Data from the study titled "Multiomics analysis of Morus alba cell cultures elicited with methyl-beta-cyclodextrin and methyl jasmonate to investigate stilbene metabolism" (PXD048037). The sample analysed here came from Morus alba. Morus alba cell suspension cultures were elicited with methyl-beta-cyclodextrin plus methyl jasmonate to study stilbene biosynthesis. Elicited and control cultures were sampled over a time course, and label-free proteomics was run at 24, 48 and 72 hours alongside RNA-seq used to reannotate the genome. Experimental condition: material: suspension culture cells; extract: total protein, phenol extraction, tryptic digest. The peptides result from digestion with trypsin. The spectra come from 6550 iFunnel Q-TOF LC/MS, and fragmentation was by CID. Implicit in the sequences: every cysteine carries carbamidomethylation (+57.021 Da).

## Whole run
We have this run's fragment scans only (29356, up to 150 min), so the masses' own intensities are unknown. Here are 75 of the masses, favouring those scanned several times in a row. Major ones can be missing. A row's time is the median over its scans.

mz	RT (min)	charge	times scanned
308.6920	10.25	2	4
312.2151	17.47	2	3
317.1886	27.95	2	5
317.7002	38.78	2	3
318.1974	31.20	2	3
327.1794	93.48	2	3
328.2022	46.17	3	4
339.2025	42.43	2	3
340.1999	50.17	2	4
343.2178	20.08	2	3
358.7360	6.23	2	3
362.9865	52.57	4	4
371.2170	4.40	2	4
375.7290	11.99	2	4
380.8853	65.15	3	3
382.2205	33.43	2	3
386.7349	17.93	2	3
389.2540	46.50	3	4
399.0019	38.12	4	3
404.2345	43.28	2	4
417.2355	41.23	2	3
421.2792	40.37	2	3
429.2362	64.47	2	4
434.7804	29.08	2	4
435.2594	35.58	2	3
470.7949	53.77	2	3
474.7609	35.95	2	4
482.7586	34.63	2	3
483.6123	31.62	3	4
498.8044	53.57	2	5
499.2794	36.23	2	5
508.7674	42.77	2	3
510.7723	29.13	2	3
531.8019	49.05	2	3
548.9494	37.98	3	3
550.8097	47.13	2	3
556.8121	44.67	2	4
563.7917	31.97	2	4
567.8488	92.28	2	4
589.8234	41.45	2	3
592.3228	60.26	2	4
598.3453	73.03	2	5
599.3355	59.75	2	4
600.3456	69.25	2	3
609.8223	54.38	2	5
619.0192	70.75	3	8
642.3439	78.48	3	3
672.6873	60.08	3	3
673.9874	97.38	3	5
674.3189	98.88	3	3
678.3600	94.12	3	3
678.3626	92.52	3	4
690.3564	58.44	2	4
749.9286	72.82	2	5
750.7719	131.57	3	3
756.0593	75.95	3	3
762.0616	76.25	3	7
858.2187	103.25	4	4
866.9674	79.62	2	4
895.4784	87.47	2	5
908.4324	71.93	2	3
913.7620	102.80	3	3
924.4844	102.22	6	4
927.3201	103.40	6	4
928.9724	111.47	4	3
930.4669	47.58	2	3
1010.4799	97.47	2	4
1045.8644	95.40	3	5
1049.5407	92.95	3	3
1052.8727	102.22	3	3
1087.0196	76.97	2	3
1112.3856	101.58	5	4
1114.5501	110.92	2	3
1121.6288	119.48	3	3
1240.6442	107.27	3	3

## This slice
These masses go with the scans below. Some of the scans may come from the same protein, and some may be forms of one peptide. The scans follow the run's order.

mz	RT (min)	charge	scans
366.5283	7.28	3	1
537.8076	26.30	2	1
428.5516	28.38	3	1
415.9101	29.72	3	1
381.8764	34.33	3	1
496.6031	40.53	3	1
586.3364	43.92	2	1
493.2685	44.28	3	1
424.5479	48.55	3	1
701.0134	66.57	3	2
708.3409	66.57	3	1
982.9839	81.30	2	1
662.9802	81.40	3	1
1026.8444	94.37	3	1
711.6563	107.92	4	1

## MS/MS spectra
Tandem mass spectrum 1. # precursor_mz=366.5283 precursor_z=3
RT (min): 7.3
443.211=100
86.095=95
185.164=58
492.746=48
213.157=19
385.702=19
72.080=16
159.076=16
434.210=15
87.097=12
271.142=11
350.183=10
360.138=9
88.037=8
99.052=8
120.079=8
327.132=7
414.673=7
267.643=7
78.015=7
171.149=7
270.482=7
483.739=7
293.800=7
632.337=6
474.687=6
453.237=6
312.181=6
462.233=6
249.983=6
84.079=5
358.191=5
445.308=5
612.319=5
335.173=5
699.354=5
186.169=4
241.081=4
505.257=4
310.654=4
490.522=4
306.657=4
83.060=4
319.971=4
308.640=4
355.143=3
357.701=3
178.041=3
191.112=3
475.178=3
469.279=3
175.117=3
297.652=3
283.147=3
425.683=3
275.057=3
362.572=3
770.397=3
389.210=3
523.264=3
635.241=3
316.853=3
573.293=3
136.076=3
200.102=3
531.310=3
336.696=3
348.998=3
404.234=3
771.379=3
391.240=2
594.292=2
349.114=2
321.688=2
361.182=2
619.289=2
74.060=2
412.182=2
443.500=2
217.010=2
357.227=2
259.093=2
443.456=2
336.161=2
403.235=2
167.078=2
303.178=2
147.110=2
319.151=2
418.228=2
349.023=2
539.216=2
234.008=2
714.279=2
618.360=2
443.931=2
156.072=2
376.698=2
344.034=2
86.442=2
Top candidate: IVDASAHTQR (0.99)
Peak identities: 72.08 [imm. V] | 74.06 [imm. T] | 86.10 [imm. L/I] | 87.10 [imm. L/I 13C] | 159.08 [internal AS] | 175.12 [y1] | 185.16 [a2] | 186.17 [a2 13C] | 213.16 [b2] | 271.14 [y4^2] | 303.18 [y2] | 350.18 [y6^2] | 376.70 [y7-H2O^2] | 385.70 [y7^2] | 434.21 [y8-H2O^2] | 443.21 [y8^2] | 462.23 [b9^2] | 483.74 [y9-H2O^2] | 492.75 [y9^2] | 523.26 [y4-H2O] | 612.32 [y5] | 699.35 [y6] | 770.40 [y7]

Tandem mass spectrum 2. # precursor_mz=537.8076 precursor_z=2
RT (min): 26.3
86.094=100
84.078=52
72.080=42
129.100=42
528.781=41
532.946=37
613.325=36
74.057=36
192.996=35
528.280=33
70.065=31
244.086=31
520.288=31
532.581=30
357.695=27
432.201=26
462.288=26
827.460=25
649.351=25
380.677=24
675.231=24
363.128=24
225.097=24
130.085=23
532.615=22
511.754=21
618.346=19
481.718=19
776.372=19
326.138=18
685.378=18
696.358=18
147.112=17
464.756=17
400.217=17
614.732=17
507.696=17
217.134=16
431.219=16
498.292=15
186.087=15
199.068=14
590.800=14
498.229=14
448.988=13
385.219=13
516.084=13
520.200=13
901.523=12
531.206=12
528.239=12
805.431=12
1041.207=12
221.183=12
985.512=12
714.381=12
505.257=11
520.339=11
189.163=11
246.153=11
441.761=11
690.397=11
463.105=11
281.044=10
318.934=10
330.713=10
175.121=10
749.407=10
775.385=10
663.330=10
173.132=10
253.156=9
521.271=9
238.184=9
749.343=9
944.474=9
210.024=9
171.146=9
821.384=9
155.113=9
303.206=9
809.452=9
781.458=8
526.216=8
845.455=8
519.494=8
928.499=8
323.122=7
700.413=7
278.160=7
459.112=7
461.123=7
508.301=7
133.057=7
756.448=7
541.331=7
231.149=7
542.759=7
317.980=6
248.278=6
Top candidate: LRDIDTITK (0.90)
Peak identities: 86.09 [imm. L/I] | 129.10 [y1-H2O] | 130.09 [y1-NH3] | 147.11 [y1] | 357.70 [b6^2] | 385.22 [b3] | 462.29 [y4] | 464.76 [b8^2] | 613.33 [b5] | 690.40 [y6] | 696.36 [b6-H2O] | 714.38 [b6] | 805.43 [y7] | 809.45 [b7-H2O] | 827.46 [b7] | 928.50 [b8]

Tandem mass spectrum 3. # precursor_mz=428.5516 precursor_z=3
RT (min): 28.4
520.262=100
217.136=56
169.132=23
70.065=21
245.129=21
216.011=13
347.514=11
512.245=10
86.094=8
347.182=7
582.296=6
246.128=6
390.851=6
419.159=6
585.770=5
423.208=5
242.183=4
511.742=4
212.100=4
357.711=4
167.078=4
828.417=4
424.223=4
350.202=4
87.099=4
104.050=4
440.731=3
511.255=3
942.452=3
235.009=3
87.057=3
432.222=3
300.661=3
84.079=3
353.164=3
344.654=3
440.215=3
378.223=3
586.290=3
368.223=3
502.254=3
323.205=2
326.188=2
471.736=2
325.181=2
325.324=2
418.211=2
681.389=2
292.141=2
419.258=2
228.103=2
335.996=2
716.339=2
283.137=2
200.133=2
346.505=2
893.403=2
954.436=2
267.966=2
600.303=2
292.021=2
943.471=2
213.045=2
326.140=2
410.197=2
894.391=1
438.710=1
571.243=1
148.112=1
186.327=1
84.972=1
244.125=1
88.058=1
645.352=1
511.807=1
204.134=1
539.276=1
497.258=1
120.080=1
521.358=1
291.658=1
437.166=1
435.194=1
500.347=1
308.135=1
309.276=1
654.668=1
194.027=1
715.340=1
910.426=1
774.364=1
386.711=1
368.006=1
Top candidate: LMPNLDQHSTK (0.95)
Peak identities: 70.07 [imm. P] | 84.08 [imm. K-NH3] | 86.09 [imm. L/I] | 104.05 [imm. M] | 217.14 [a2] | 245.13 [b2] | 291.66 [y5-H2O^2] | 292.14 [y5-NH3^2] | 300.66 [y5^2] | 440.22 [internal PNLD] | 471.74 [y8^2] | 511.26 [y9-H2O^2] | 511.74 [y9-NH3^2] | 520.26 [y9^2] | 582.30 [y5-H2O] | 600.30 [y5] | 715.34 [y6] | 828.42 [y7] | 942.45 [y8]

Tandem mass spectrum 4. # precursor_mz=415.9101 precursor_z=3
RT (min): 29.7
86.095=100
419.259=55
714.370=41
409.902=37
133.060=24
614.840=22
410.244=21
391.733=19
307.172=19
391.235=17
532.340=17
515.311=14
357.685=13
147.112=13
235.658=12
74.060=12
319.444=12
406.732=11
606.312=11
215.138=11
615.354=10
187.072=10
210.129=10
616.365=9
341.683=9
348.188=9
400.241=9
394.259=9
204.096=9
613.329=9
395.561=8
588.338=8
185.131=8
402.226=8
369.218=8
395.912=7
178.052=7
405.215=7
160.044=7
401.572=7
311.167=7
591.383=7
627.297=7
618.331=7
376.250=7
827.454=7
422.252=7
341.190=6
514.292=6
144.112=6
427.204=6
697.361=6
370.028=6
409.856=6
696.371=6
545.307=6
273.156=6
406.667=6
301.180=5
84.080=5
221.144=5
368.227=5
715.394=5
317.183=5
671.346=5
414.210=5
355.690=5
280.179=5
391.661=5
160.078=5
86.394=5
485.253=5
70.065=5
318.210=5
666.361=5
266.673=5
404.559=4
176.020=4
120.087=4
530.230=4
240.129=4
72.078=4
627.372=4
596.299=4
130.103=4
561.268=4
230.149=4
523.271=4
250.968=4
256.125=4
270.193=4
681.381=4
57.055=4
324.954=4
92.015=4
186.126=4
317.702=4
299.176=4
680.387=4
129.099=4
Relative to scan 2, the neutral mass is about 171.11 Da heavier. Recurring here: scan 2's b5, b6, b6^2, b7 and y1.
Top candidate: LRDIDTITK[Carbamyl]K (0.85); alternatively LRDIDTITKK[Carbamyl] (0.05)
Peak identities for the leading candidate: 74.06 [y1^2] | 84.08 [imm. K-NH3] | 86.10 [imm. L/I] | 147.11 [y1] | 210.13 [y3^2] | 266.67 [y4^2] | 270.19 [b2] | 301.18 [y2-NH3] | 307.17 [b5^2] | 318.21 [y2] | 357.69 [b6^2] | 402.23 [y3-NH3] | 409.90 [p-H2O^3] | 419.26 [y3] | 422.25 [y7-H2O^2] | 515.31 [y4-NH3] | 532.34 [y4] | 596.30 [b5-NH3] | 613.33 [b5] | 616.37 [y5-NH3] | 696.37 [b6-H2O] | 697.36 [b6-NH3] | 714.37 [b6] | 827.45 [b7]

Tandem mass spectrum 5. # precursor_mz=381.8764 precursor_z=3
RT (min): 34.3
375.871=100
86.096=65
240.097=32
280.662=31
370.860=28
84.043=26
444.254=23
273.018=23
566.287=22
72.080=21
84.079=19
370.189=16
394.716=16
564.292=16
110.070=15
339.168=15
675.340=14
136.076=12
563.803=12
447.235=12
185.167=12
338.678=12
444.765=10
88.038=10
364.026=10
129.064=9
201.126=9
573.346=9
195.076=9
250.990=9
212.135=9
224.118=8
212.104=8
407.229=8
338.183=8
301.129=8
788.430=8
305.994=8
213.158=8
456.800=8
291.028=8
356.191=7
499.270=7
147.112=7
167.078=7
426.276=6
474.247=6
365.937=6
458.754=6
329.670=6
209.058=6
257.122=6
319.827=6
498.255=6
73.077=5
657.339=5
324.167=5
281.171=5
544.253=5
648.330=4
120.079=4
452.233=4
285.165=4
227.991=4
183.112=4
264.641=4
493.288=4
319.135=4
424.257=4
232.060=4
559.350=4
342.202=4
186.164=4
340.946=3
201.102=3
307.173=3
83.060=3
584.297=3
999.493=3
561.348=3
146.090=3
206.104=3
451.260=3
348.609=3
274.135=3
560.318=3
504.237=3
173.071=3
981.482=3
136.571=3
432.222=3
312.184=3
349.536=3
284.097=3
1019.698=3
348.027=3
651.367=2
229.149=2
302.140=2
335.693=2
Top candidate: QQVIN[Deamidated]LYHK (0.98)
Peak identities: 72.08 [imm. V] | 84.04 [imm. Q-NH3] | 86.10 [imm. L/I] | 110.07 [imm. H] | 136.08 [imm. Y] | 147.11 [y1] | 213.16 [internal VI] | 224.12 [y3^2] | 240.10 [b2-NH3] | 257.12 [b2] | 280.66 [y4^2] | 301.13 [internal YH] | 329.67 [y5-NH3^2] | 338.18 [y5^2] | 339.17 [b3-NH3] | 342.20 [internal IN[Deamidated]L] | 356.19 [b3] | 375.87 [p-H2O^3] | 394.72 [y6^2] | 444.25 [y7^2] | 447.24 [y3] | 451.26 [b4-H2O] | 560.32 [y4] | 566.29 [b5-H2O] | 584.30 [b5] | 675.34 [y5] | 788.43 [y6]

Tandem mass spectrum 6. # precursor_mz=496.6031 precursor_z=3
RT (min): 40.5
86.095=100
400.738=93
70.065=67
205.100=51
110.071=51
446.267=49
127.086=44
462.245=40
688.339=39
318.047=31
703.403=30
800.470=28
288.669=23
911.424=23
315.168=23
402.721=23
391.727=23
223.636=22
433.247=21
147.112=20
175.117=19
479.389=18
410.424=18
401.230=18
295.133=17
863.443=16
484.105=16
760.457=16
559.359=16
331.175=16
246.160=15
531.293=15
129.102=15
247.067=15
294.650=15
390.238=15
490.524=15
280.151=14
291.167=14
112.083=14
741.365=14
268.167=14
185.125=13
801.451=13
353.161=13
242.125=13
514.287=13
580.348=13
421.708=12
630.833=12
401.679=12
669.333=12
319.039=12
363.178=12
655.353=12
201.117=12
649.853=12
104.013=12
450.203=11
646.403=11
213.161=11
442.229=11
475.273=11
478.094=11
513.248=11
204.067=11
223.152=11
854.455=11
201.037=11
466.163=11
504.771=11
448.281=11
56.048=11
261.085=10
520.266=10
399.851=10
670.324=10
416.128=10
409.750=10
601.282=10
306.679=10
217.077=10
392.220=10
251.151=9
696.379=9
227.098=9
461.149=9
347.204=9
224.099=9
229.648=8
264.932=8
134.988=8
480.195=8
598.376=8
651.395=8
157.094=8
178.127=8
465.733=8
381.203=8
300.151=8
Top candidate: AHGPVPEPGSIVTAR (0.99)
Peak identities: 70.07 [imm. P] | 86.10 [imm. L/I] | 110.07 [imm. H] | 175.12 [y1] | 223.64 [y4^2] | 246.16 [y2] | 280.15 [b6^2] | 347.20 [y3] | 363.18 [b4] | 391.73 [y8-H2O^2] | 392.22 [y8-NH3^2] | 400.74 [y8^2] | 421.71 [b9^2] | 446.27 [y4] | 462.25 [b5] | 504.77 [y10-H2O^2] | 559.36 [y5] | 670.32 [b7-H2O] | 688.34 [b7] | 703.40 [y7] | 800.47 [y8] | 911.42 [b10-H2O]

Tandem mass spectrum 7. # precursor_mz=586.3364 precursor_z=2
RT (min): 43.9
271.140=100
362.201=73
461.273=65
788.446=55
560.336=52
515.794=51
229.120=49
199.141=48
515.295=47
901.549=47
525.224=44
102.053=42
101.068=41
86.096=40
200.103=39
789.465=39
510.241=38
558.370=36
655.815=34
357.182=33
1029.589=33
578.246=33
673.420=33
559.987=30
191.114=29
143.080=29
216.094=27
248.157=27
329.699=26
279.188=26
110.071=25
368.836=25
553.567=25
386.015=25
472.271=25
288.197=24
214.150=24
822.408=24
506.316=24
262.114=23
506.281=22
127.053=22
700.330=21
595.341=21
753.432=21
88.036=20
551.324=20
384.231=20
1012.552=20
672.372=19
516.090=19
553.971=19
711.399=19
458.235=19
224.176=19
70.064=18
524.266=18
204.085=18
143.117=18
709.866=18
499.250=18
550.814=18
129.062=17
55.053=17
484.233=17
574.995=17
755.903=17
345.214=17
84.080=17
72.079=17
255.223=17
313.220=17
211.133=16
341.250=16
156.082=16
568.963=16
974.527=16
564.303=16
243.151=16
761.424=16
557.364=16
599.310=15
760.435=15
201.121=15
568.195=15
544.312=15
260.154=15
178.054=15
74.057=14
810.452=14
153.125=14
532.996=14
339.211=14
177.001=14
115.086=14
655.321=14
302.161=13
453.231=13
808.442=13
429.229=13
Top candidate: AAQLDIVVTNK (0.99)
Peak identities: 72.08 [imm. V] | 84.08 [imm. K-NH3] | 86.10 [imm. L/I] | 115.09 [a2] | 143.08 [b2] | 271.14 [b3] | 362.20 [y3] | 461.27 [y4] | 499.25 [b5] | 515.30 [y9^2] | 515.79 [y9^2 13C] | 550.81 [y10^2] | 560.34 [y5] | 673.42 [y6] | 711.40 [b7] | 788.45 [y7] | 810.45 [b8] | 1012.55 [y9-NH3] | 1029.59 [y9]

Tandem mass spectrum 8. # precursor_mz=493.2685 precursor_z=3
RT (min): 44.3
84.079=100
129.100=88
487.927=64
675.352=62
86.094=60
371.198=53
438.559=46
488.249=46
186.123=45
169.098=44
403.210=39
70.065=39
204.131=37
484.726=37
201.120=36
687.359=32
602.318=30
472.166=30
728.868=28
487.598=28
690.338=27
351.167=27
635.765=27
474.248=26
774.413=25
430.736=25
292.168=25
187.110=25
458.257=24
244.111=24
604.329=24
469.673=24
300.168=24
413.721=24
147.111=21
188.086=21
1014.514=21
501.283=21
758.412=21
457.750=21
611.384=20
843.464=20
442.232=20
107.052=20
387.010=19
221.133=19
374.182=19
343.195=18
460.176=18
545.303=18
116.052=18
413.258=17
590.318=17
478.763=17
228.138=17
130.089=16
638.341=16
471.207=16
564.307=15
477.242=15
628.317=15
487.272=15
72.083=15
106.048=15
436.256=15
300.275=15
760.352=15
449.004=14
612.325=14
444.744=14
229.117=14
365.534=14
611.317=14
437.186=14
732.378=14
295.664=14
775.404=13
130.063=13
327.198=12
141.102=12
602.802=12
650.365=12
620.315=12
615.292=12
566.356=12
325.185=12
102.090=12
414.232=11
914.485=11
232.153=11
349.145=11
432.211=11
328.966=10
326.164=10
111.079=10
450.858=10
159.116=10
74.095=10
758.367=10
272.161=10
Top candidate: KFCKPNLIWSGK (0.90)
Peak identities: 70.07 [imm. P] | 84.08 [imm. K-NH3] | 86.09 [imm. L/I] | 129.10 [y1-H2O] | 147.11 [y1] | 186.12 [y2-H2O] | 187.11 [y2-NH3] | 204.13 [y2] | 295.66 [y5^2] | 444.74 [b7^2] | 457.75 [y8^2] | 477.24 [y4] | 487.27 [p-H2O^3] | 487.60 [p-NH3^3] | 501.28 [b8^2] | 564.31 [b4] | 590.32 [y5] | 675.35 [y11^2] | 758.37 [b6-NH3] | 775.40 [b6] | 914.49 [y8]

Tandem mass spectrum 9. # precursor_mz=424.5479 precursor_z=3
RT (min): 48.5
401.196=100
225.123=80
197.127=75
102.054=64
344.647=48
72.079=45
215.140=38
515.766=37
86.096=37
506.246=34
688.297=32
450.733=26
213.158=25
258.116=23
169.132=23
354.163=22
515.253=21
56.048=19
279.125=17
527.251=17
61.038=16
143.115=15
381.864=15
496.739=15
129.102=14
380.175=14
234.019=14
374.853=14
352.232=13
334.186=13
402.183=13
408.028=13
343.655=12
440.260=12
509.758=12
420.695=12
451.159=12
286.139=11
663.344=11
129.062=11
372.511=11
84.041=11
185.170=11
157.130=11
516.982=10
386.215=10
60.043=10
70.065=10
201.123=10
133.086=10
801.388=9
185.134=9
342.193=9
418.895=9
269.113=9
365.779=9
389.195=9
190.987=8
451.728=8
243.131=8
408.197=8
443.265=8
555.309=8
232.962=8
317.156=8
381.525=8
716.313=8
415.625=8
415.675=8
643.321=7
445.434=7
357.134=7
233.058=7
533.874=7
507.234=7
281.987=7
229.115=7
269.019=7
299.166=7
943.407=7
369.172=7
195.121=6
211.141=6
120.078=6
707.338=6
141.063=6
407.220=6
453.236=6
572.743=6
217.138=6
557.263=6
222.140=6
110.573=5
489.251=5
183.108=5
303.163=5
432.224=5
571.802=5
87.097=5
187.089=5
Top candidate: ELEVLMMHNR (0.99)
Peak identities: 72.08 [imm. V] | 86.10 [imm. L/I] | 102.05 [a1] | 215.14 [a2] | 225.12 [b2-H2O] | 243.13 [b2] | 354.16 [b3-H2O] | 401.20 [y6^2] | 450.73 [y7^2] | 453.24 [b4-H2O] | 506.25 [y8-H2O^2] | 515.25 [y8^2] | 557.26 [y4] | 571.80 [y9^2] | 688.30 [y5] | 801.39 [y6]

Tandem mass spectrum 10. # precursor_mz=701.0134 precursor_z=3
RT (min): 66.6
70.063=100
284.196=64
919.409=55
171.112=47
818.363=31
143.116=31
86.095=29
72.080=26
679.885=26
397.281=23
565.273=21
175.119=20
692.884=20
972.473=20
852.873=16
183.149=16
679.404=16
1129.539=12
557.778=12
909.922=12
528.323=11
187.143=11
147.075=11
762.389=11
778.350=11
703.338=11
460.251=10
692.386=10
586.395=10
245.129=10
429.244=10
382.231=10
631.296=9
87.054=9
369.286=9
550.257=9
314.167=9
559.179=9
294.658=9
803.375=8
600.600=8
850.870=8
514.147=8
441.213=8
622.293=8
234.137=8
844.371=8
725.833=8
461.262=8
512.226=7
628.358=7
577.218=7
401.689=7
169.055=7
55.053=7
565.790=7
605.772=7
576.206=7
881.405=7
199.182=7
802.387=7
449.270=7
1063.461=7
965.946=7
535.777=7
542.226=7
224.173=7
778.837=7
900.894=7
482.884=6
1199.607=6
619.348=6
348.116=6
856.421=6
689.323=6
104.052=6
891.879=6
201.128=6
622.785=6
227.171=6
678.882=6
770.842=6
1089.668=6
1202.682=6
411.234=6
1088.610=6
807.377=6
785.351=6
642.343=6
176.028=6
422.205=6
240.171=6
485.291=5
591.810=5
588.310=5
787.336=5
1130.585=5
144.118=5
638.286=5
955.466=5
Top candidate: AVLLMSENNPLTDDQGEVR (0.99)
Peak identities: 70.06 [imm. P] | 72.08 [imm. V] | 86.10 [imm. L/I] | 87.05 [imm. N] | 104.05 [imm. M] | 143.12 [a2] | 144.12 [a2 13C] | 171.11 [b2] | 175.12 [y1] | 245.13 [internal LM] | 284.20 [b3] | 294.66 [y5^2] | 369.29 [a4] | 397.28 [b4] | 460.25 [y4] | 528.32 [b5] | 565.27 [y10^2] | 588.31 [y5] | 622.29 [y11^2] | 703.34 [y6] | 778.35 [y14-H2O^2] | 778.84 [y14-NH3^2] | 818.36 [y7] | 844.37 [y15-NH3^2] | 852.87 [y15^2] | 900.89 [y16-NH3^2] | 919.41 [y8] | 955.47 [b9-NH3] | 965.95 [y17^2] | 972.47 [b9] | 1129.54 [y10]

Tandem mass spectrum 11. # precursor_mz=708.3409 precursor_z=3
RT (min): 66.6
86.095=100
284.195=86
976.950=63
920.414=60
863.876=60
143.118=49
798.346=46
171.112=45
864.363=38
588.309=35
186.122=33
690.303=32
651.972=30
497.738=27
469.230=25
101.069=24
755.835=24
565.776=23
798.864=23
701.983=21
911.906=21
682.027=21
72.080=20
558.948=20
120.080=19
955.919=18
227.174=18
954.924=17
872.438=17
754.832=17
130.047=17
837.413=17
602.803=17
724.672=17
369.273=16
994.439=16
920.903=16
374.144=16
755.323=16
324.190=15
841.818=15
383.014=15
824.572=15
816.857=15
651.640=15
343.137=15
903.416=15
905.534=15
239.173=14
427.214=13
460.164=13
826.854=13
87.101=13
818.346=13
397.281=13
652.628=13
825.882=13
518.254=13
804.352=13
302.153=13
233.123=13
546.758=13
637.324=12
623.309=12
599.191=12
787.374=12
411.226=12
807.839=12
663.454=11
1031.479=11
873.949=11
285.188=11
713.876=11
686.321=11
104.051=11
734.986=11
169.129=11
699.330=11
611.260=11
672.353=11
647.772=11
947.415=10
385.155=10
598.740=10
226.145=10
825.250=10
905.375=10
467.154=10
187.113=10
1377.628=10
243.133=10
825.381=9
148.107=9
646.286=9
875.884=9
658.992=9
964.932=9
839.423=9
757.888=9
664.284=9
Top candidate: AVLLMSENNPLTDDQGEVR and a sodium ion in place of a proton (+21.982 Da), position not fixed by the fragments (0.40)
Peak identities: 72.08 [imm. V] | 86.10 [imm. L/I] | 104.05 [imm. M] | 143.12 [a2] | 171.11 [b2] | 284.20 [b3] | 397.28 [b4] | 460.16 [internal TDDQ] | 588.31 [y5] | 651.64 [y17^3] | 651.97 [y17^3 13C] | 754.83 [y13^2] | 798.35 [y14^2] | 863.88 [y15^2] | 911.91 [y16-NH3^2] | 920.41 [y16^2] | 976.95 [y17^2]

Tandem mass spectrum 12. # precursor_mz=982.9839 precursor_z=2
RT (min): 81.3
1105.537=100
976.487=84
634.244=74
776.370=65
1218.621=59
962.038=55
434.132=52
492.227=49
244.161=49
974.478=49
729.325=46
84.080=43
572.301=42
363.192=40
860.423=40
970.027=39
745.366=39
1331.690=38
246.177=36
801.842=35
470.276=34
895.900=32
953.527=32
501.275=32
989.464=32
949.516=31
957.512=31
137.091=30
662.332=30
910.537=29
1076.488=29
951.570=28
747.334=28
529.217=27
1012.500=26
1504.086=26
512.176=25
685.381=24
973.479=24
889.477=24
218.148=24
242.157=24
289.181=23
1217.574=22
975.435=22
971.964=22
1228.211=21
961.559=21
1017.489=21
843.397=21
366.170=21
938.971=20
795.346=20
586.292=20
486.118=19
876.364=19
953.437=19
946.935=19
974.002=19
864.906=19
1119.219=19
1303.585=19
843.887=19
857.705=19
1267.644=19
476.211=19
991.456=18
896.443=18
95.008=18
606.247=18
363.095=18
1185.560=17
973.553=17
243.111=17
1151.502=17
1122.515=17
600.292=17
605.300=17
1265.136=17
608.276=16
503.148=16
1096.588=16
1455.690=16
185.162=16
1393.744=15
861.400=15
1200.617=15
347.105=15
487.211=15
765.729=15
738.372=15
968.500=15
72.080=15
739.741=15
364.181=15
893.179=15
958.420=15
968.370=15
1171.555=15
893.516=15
Top candidate: SCDASLLLESLNGIESEK (0.99)
Peak identities: 84.08 [imm. K-NH3] | 363.10 [b3] | 363.19 [y3] | 434.13 [b4] | 492.23 [y4] | 503.15 [b5-H2O] | 634.24 [b6] | 662.33 [y6] | 729.33 [b7-H2O] | 747.33 [b7] | 776.37 [y7] | 860.42 [b8] | 889.48 [y8] | 974.48 [p-NH3^2] | 976.49 [y9] | 989.46 [b9] | 1076.49 [b10] | 1105.54 [y10] | 1171.56 [b11-H2O] | 1200.62 [y11-H2O] | 1218.62 [y11] | 1331.69 [y12] | 1455.69 [b14-H2O]

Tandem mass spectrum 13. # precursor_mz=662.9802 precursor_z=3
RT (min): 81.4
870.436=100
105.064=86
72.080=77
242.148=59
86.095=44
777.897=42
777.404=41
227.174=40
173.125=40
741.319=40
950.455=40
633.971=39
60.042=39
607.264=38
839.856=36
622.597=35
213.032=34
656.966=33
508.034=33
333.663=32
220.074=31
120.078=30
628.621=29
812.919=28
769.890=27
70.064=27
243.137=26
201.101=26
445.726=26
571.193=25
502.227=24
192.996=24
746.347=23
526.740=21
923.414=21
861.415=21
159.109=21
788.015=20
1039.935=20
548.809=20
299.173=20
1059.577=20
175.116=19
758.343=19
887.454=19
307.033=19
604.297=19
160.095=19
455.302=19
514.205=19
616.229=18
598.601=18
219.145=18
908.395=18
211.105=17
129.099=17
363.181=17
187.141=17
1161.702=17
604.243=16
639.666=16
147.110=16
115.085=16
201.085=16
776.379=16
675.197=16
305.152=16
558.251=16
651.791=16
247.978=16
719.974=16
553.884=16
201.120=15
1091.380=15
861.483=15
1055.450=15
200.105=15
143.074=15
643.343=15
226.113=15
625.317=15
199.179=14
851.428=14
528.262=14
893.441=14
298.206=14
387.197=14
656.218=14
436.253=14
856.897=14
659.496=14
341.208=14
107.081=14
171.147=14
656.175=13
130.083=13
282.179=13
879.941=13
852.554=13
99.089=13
Top candidate: no confident match

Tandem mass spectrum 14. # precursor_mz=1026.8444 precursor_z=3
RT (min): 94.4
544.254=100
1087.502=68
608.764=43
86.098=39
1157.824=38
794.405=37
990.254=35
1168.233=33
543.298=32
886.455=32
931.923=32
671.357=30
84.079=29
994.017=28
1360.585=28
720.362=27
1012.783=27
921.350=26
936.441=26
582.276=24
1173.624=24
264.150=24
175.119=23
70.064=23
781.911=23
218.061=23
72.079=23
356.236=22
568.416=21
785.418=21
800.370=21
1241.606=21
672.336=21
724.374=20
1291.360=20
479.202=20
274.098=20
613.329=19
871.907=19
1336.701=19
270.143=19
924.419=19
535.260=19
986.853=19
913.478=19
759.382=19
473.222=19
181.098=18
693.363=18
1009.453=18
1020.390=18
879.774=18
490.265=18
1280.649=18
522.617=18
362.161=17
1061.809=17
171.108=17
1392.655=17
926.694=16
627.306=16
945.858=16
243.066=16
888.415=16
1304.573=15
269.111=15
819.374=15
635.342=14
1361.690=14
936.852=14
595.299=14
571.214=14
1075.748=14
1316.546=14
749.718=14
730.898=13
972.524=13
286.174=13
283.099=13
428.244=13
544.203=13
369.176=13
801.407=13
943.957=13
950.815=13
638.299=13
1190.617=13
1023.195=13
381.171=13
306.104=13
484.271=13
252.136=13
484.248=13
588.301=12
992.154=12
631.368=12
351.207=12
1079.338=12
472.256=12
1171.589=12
Top candidate: AMVLQGAEILFYPTAIGSEPQDQELDSR (0.90)
Peak identities: 70.06 [imm. P] | 72.08 [imm. V] | 86.10 [imm. L/I] | 175.12 [y1] | 252.14 [internal PTA-H2O] | 270.14 [internal PTA] | 286.17 [internal TAI] | 472.26 [y4-H2O] | 490.27 [y4] | 535.26 [y9-H2O^2] | 543.30 [b5] | 544.25 [y9^2] | 608.76 [y10^2] | 671.36 [b7] | 871.91 [y16^2] | 913.48 [b9] | 1087.50 [y9] | 1173.62 [b11] | 1336.70 [b12] | 1360.59 [y12]

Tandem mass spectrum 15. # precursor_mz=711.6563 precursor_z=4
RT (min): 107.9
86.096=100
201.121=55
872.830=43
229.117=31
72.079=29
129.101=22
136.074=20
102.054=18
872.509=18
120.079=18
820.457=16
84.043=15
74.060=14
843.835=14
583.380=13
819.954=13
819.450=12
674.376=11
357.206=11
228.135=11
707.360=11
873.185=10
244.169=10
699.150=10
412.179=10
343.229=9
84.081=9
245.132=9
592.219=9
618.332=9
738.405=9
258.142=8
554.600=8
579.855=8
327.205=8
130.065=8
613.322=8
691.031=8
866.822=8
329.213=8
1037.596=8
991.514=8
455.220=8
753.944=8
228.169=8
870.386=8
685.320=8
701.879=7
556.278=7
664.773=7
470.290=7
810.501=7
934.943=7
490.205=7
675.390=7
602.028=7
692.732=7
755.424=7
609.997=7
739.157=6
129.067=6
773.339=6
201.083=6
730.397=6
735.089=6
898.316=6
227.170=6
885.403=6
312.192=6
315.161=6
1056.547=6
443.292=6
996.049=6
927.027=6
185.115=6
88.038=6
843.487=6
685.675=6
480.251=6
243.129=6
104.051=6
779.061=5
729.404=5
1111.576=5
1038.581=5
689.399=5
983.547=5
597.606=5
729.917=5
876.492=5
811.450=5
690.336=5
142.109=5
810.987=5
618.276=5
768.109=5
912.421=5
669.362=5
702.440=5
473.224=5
Top candidate: DLSNLVKPEDIITSEHLVTLLAVVPK (0.90)
Peak identities: 72.08 [imm. V] | 74.06 [y1^2] | 84.04 [imm. E-H2O] | 84.08 [imm. K-NH3] | 86.10 [imm. L/I] | 88.04 [a1] | 102.05 [imm. E] | 129.10 [y1-H2O] | 201.12 [a2] | 229.12 [b2] | 244.17 [y2] | 343.23 [y3] | 412.18 [b4-H2O] | 556.28 [b10^2] | 669.36 [b12^2] | 753.94 [y14^2] | 810.50 [y15^2] | 843.49 [y23^3] | 872.51 [y24^3] | 1037.60 [y19^2] | 1111.58 [b10]

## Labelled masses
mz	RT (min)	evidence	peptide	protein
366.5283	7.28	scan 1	IVDASAHTQR	Putative ADP-ribosylation factor GTPase-activating protein AGD14 (W9QP13)
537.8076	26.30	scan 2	LRDIDTITK	ATP synthase subunit O (W9QMG5)
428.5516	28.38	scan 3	LMPNLDQHSTK	mRNA-decapping enzyme-like protein (W9R4Y7)
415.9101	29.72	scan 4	LRDIDTITK[Carbamyl]K (site uncertain)	ATP synthase subunit O (W9QMG5)
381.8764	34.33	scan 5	QQVIN[Deamidated]LYHK	Peroxidase (W9SLL6)
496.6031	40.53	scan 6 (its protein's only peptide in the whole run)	AHGPVPEPGSIVTAR	Exosome complex component CSL4 (W9RT30) (rests on one peptide)
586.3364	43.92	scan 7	AAQLDIVVTNK	a variant or close relative of 60S ribosomal protein L32-1 (W9R6B8)
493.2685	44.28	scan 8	KFCKPNLIWSGK	Phosphoserine aminotransferase (W9SMR2)
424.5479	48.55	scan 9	ELEVLMMHNR	60S ribosomal protein L32-1 (W9R6B8)
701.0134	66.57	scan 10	AVLLMSENNPLTDDQGEVR	Peroxidase (W9SLL6)
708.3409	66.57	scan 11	AVLLMSENNPLTDDQGEVR and a sodium ion in place of a proton (+21.982 Da), position not fixed by the fragments (only a guess)	Peroxidase (W9SLL6), if the peptide is right
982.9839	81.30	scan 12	SCDASLLLESLNGIESEK	Peroxidase (W9SLL6)
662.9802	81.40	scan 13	unlabelled	-
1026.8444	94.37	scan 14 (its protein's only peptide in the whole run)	AMVLQGAEILFYPTAIGSEPQDQELDSR	N-carbamoylputrescine amidase (W9QRK3) (rests on one peptide)
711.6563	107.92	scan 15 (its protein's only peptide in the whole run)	DLSNLVKPEDIITSEHLVTLLAVVPK	V-type proton ATPase subunit C (W9RB82) (rests on one peptide)

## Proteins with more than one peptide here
- Scans 2 and 4: 2 peptides of ATP synthase subunit O (L484_012522, W9QMG5, Morus notabilis). These scans cover residues 185-194 of its 285 residues.
- Scans 5, 10 and 12: 3 peptides of Peroxidase (L484_024421, W9SLL6, Morus notabilis). These scans cover residues 49-57, 77-94 and 302-320 of its 327 residues. Scan 11 may belong here too.
- Scans 7 and 9: 2 peptides of 60S ribosomal protein L32-1 (L484_015657, W9R6B8, Morus notabilis) or of its close relatives.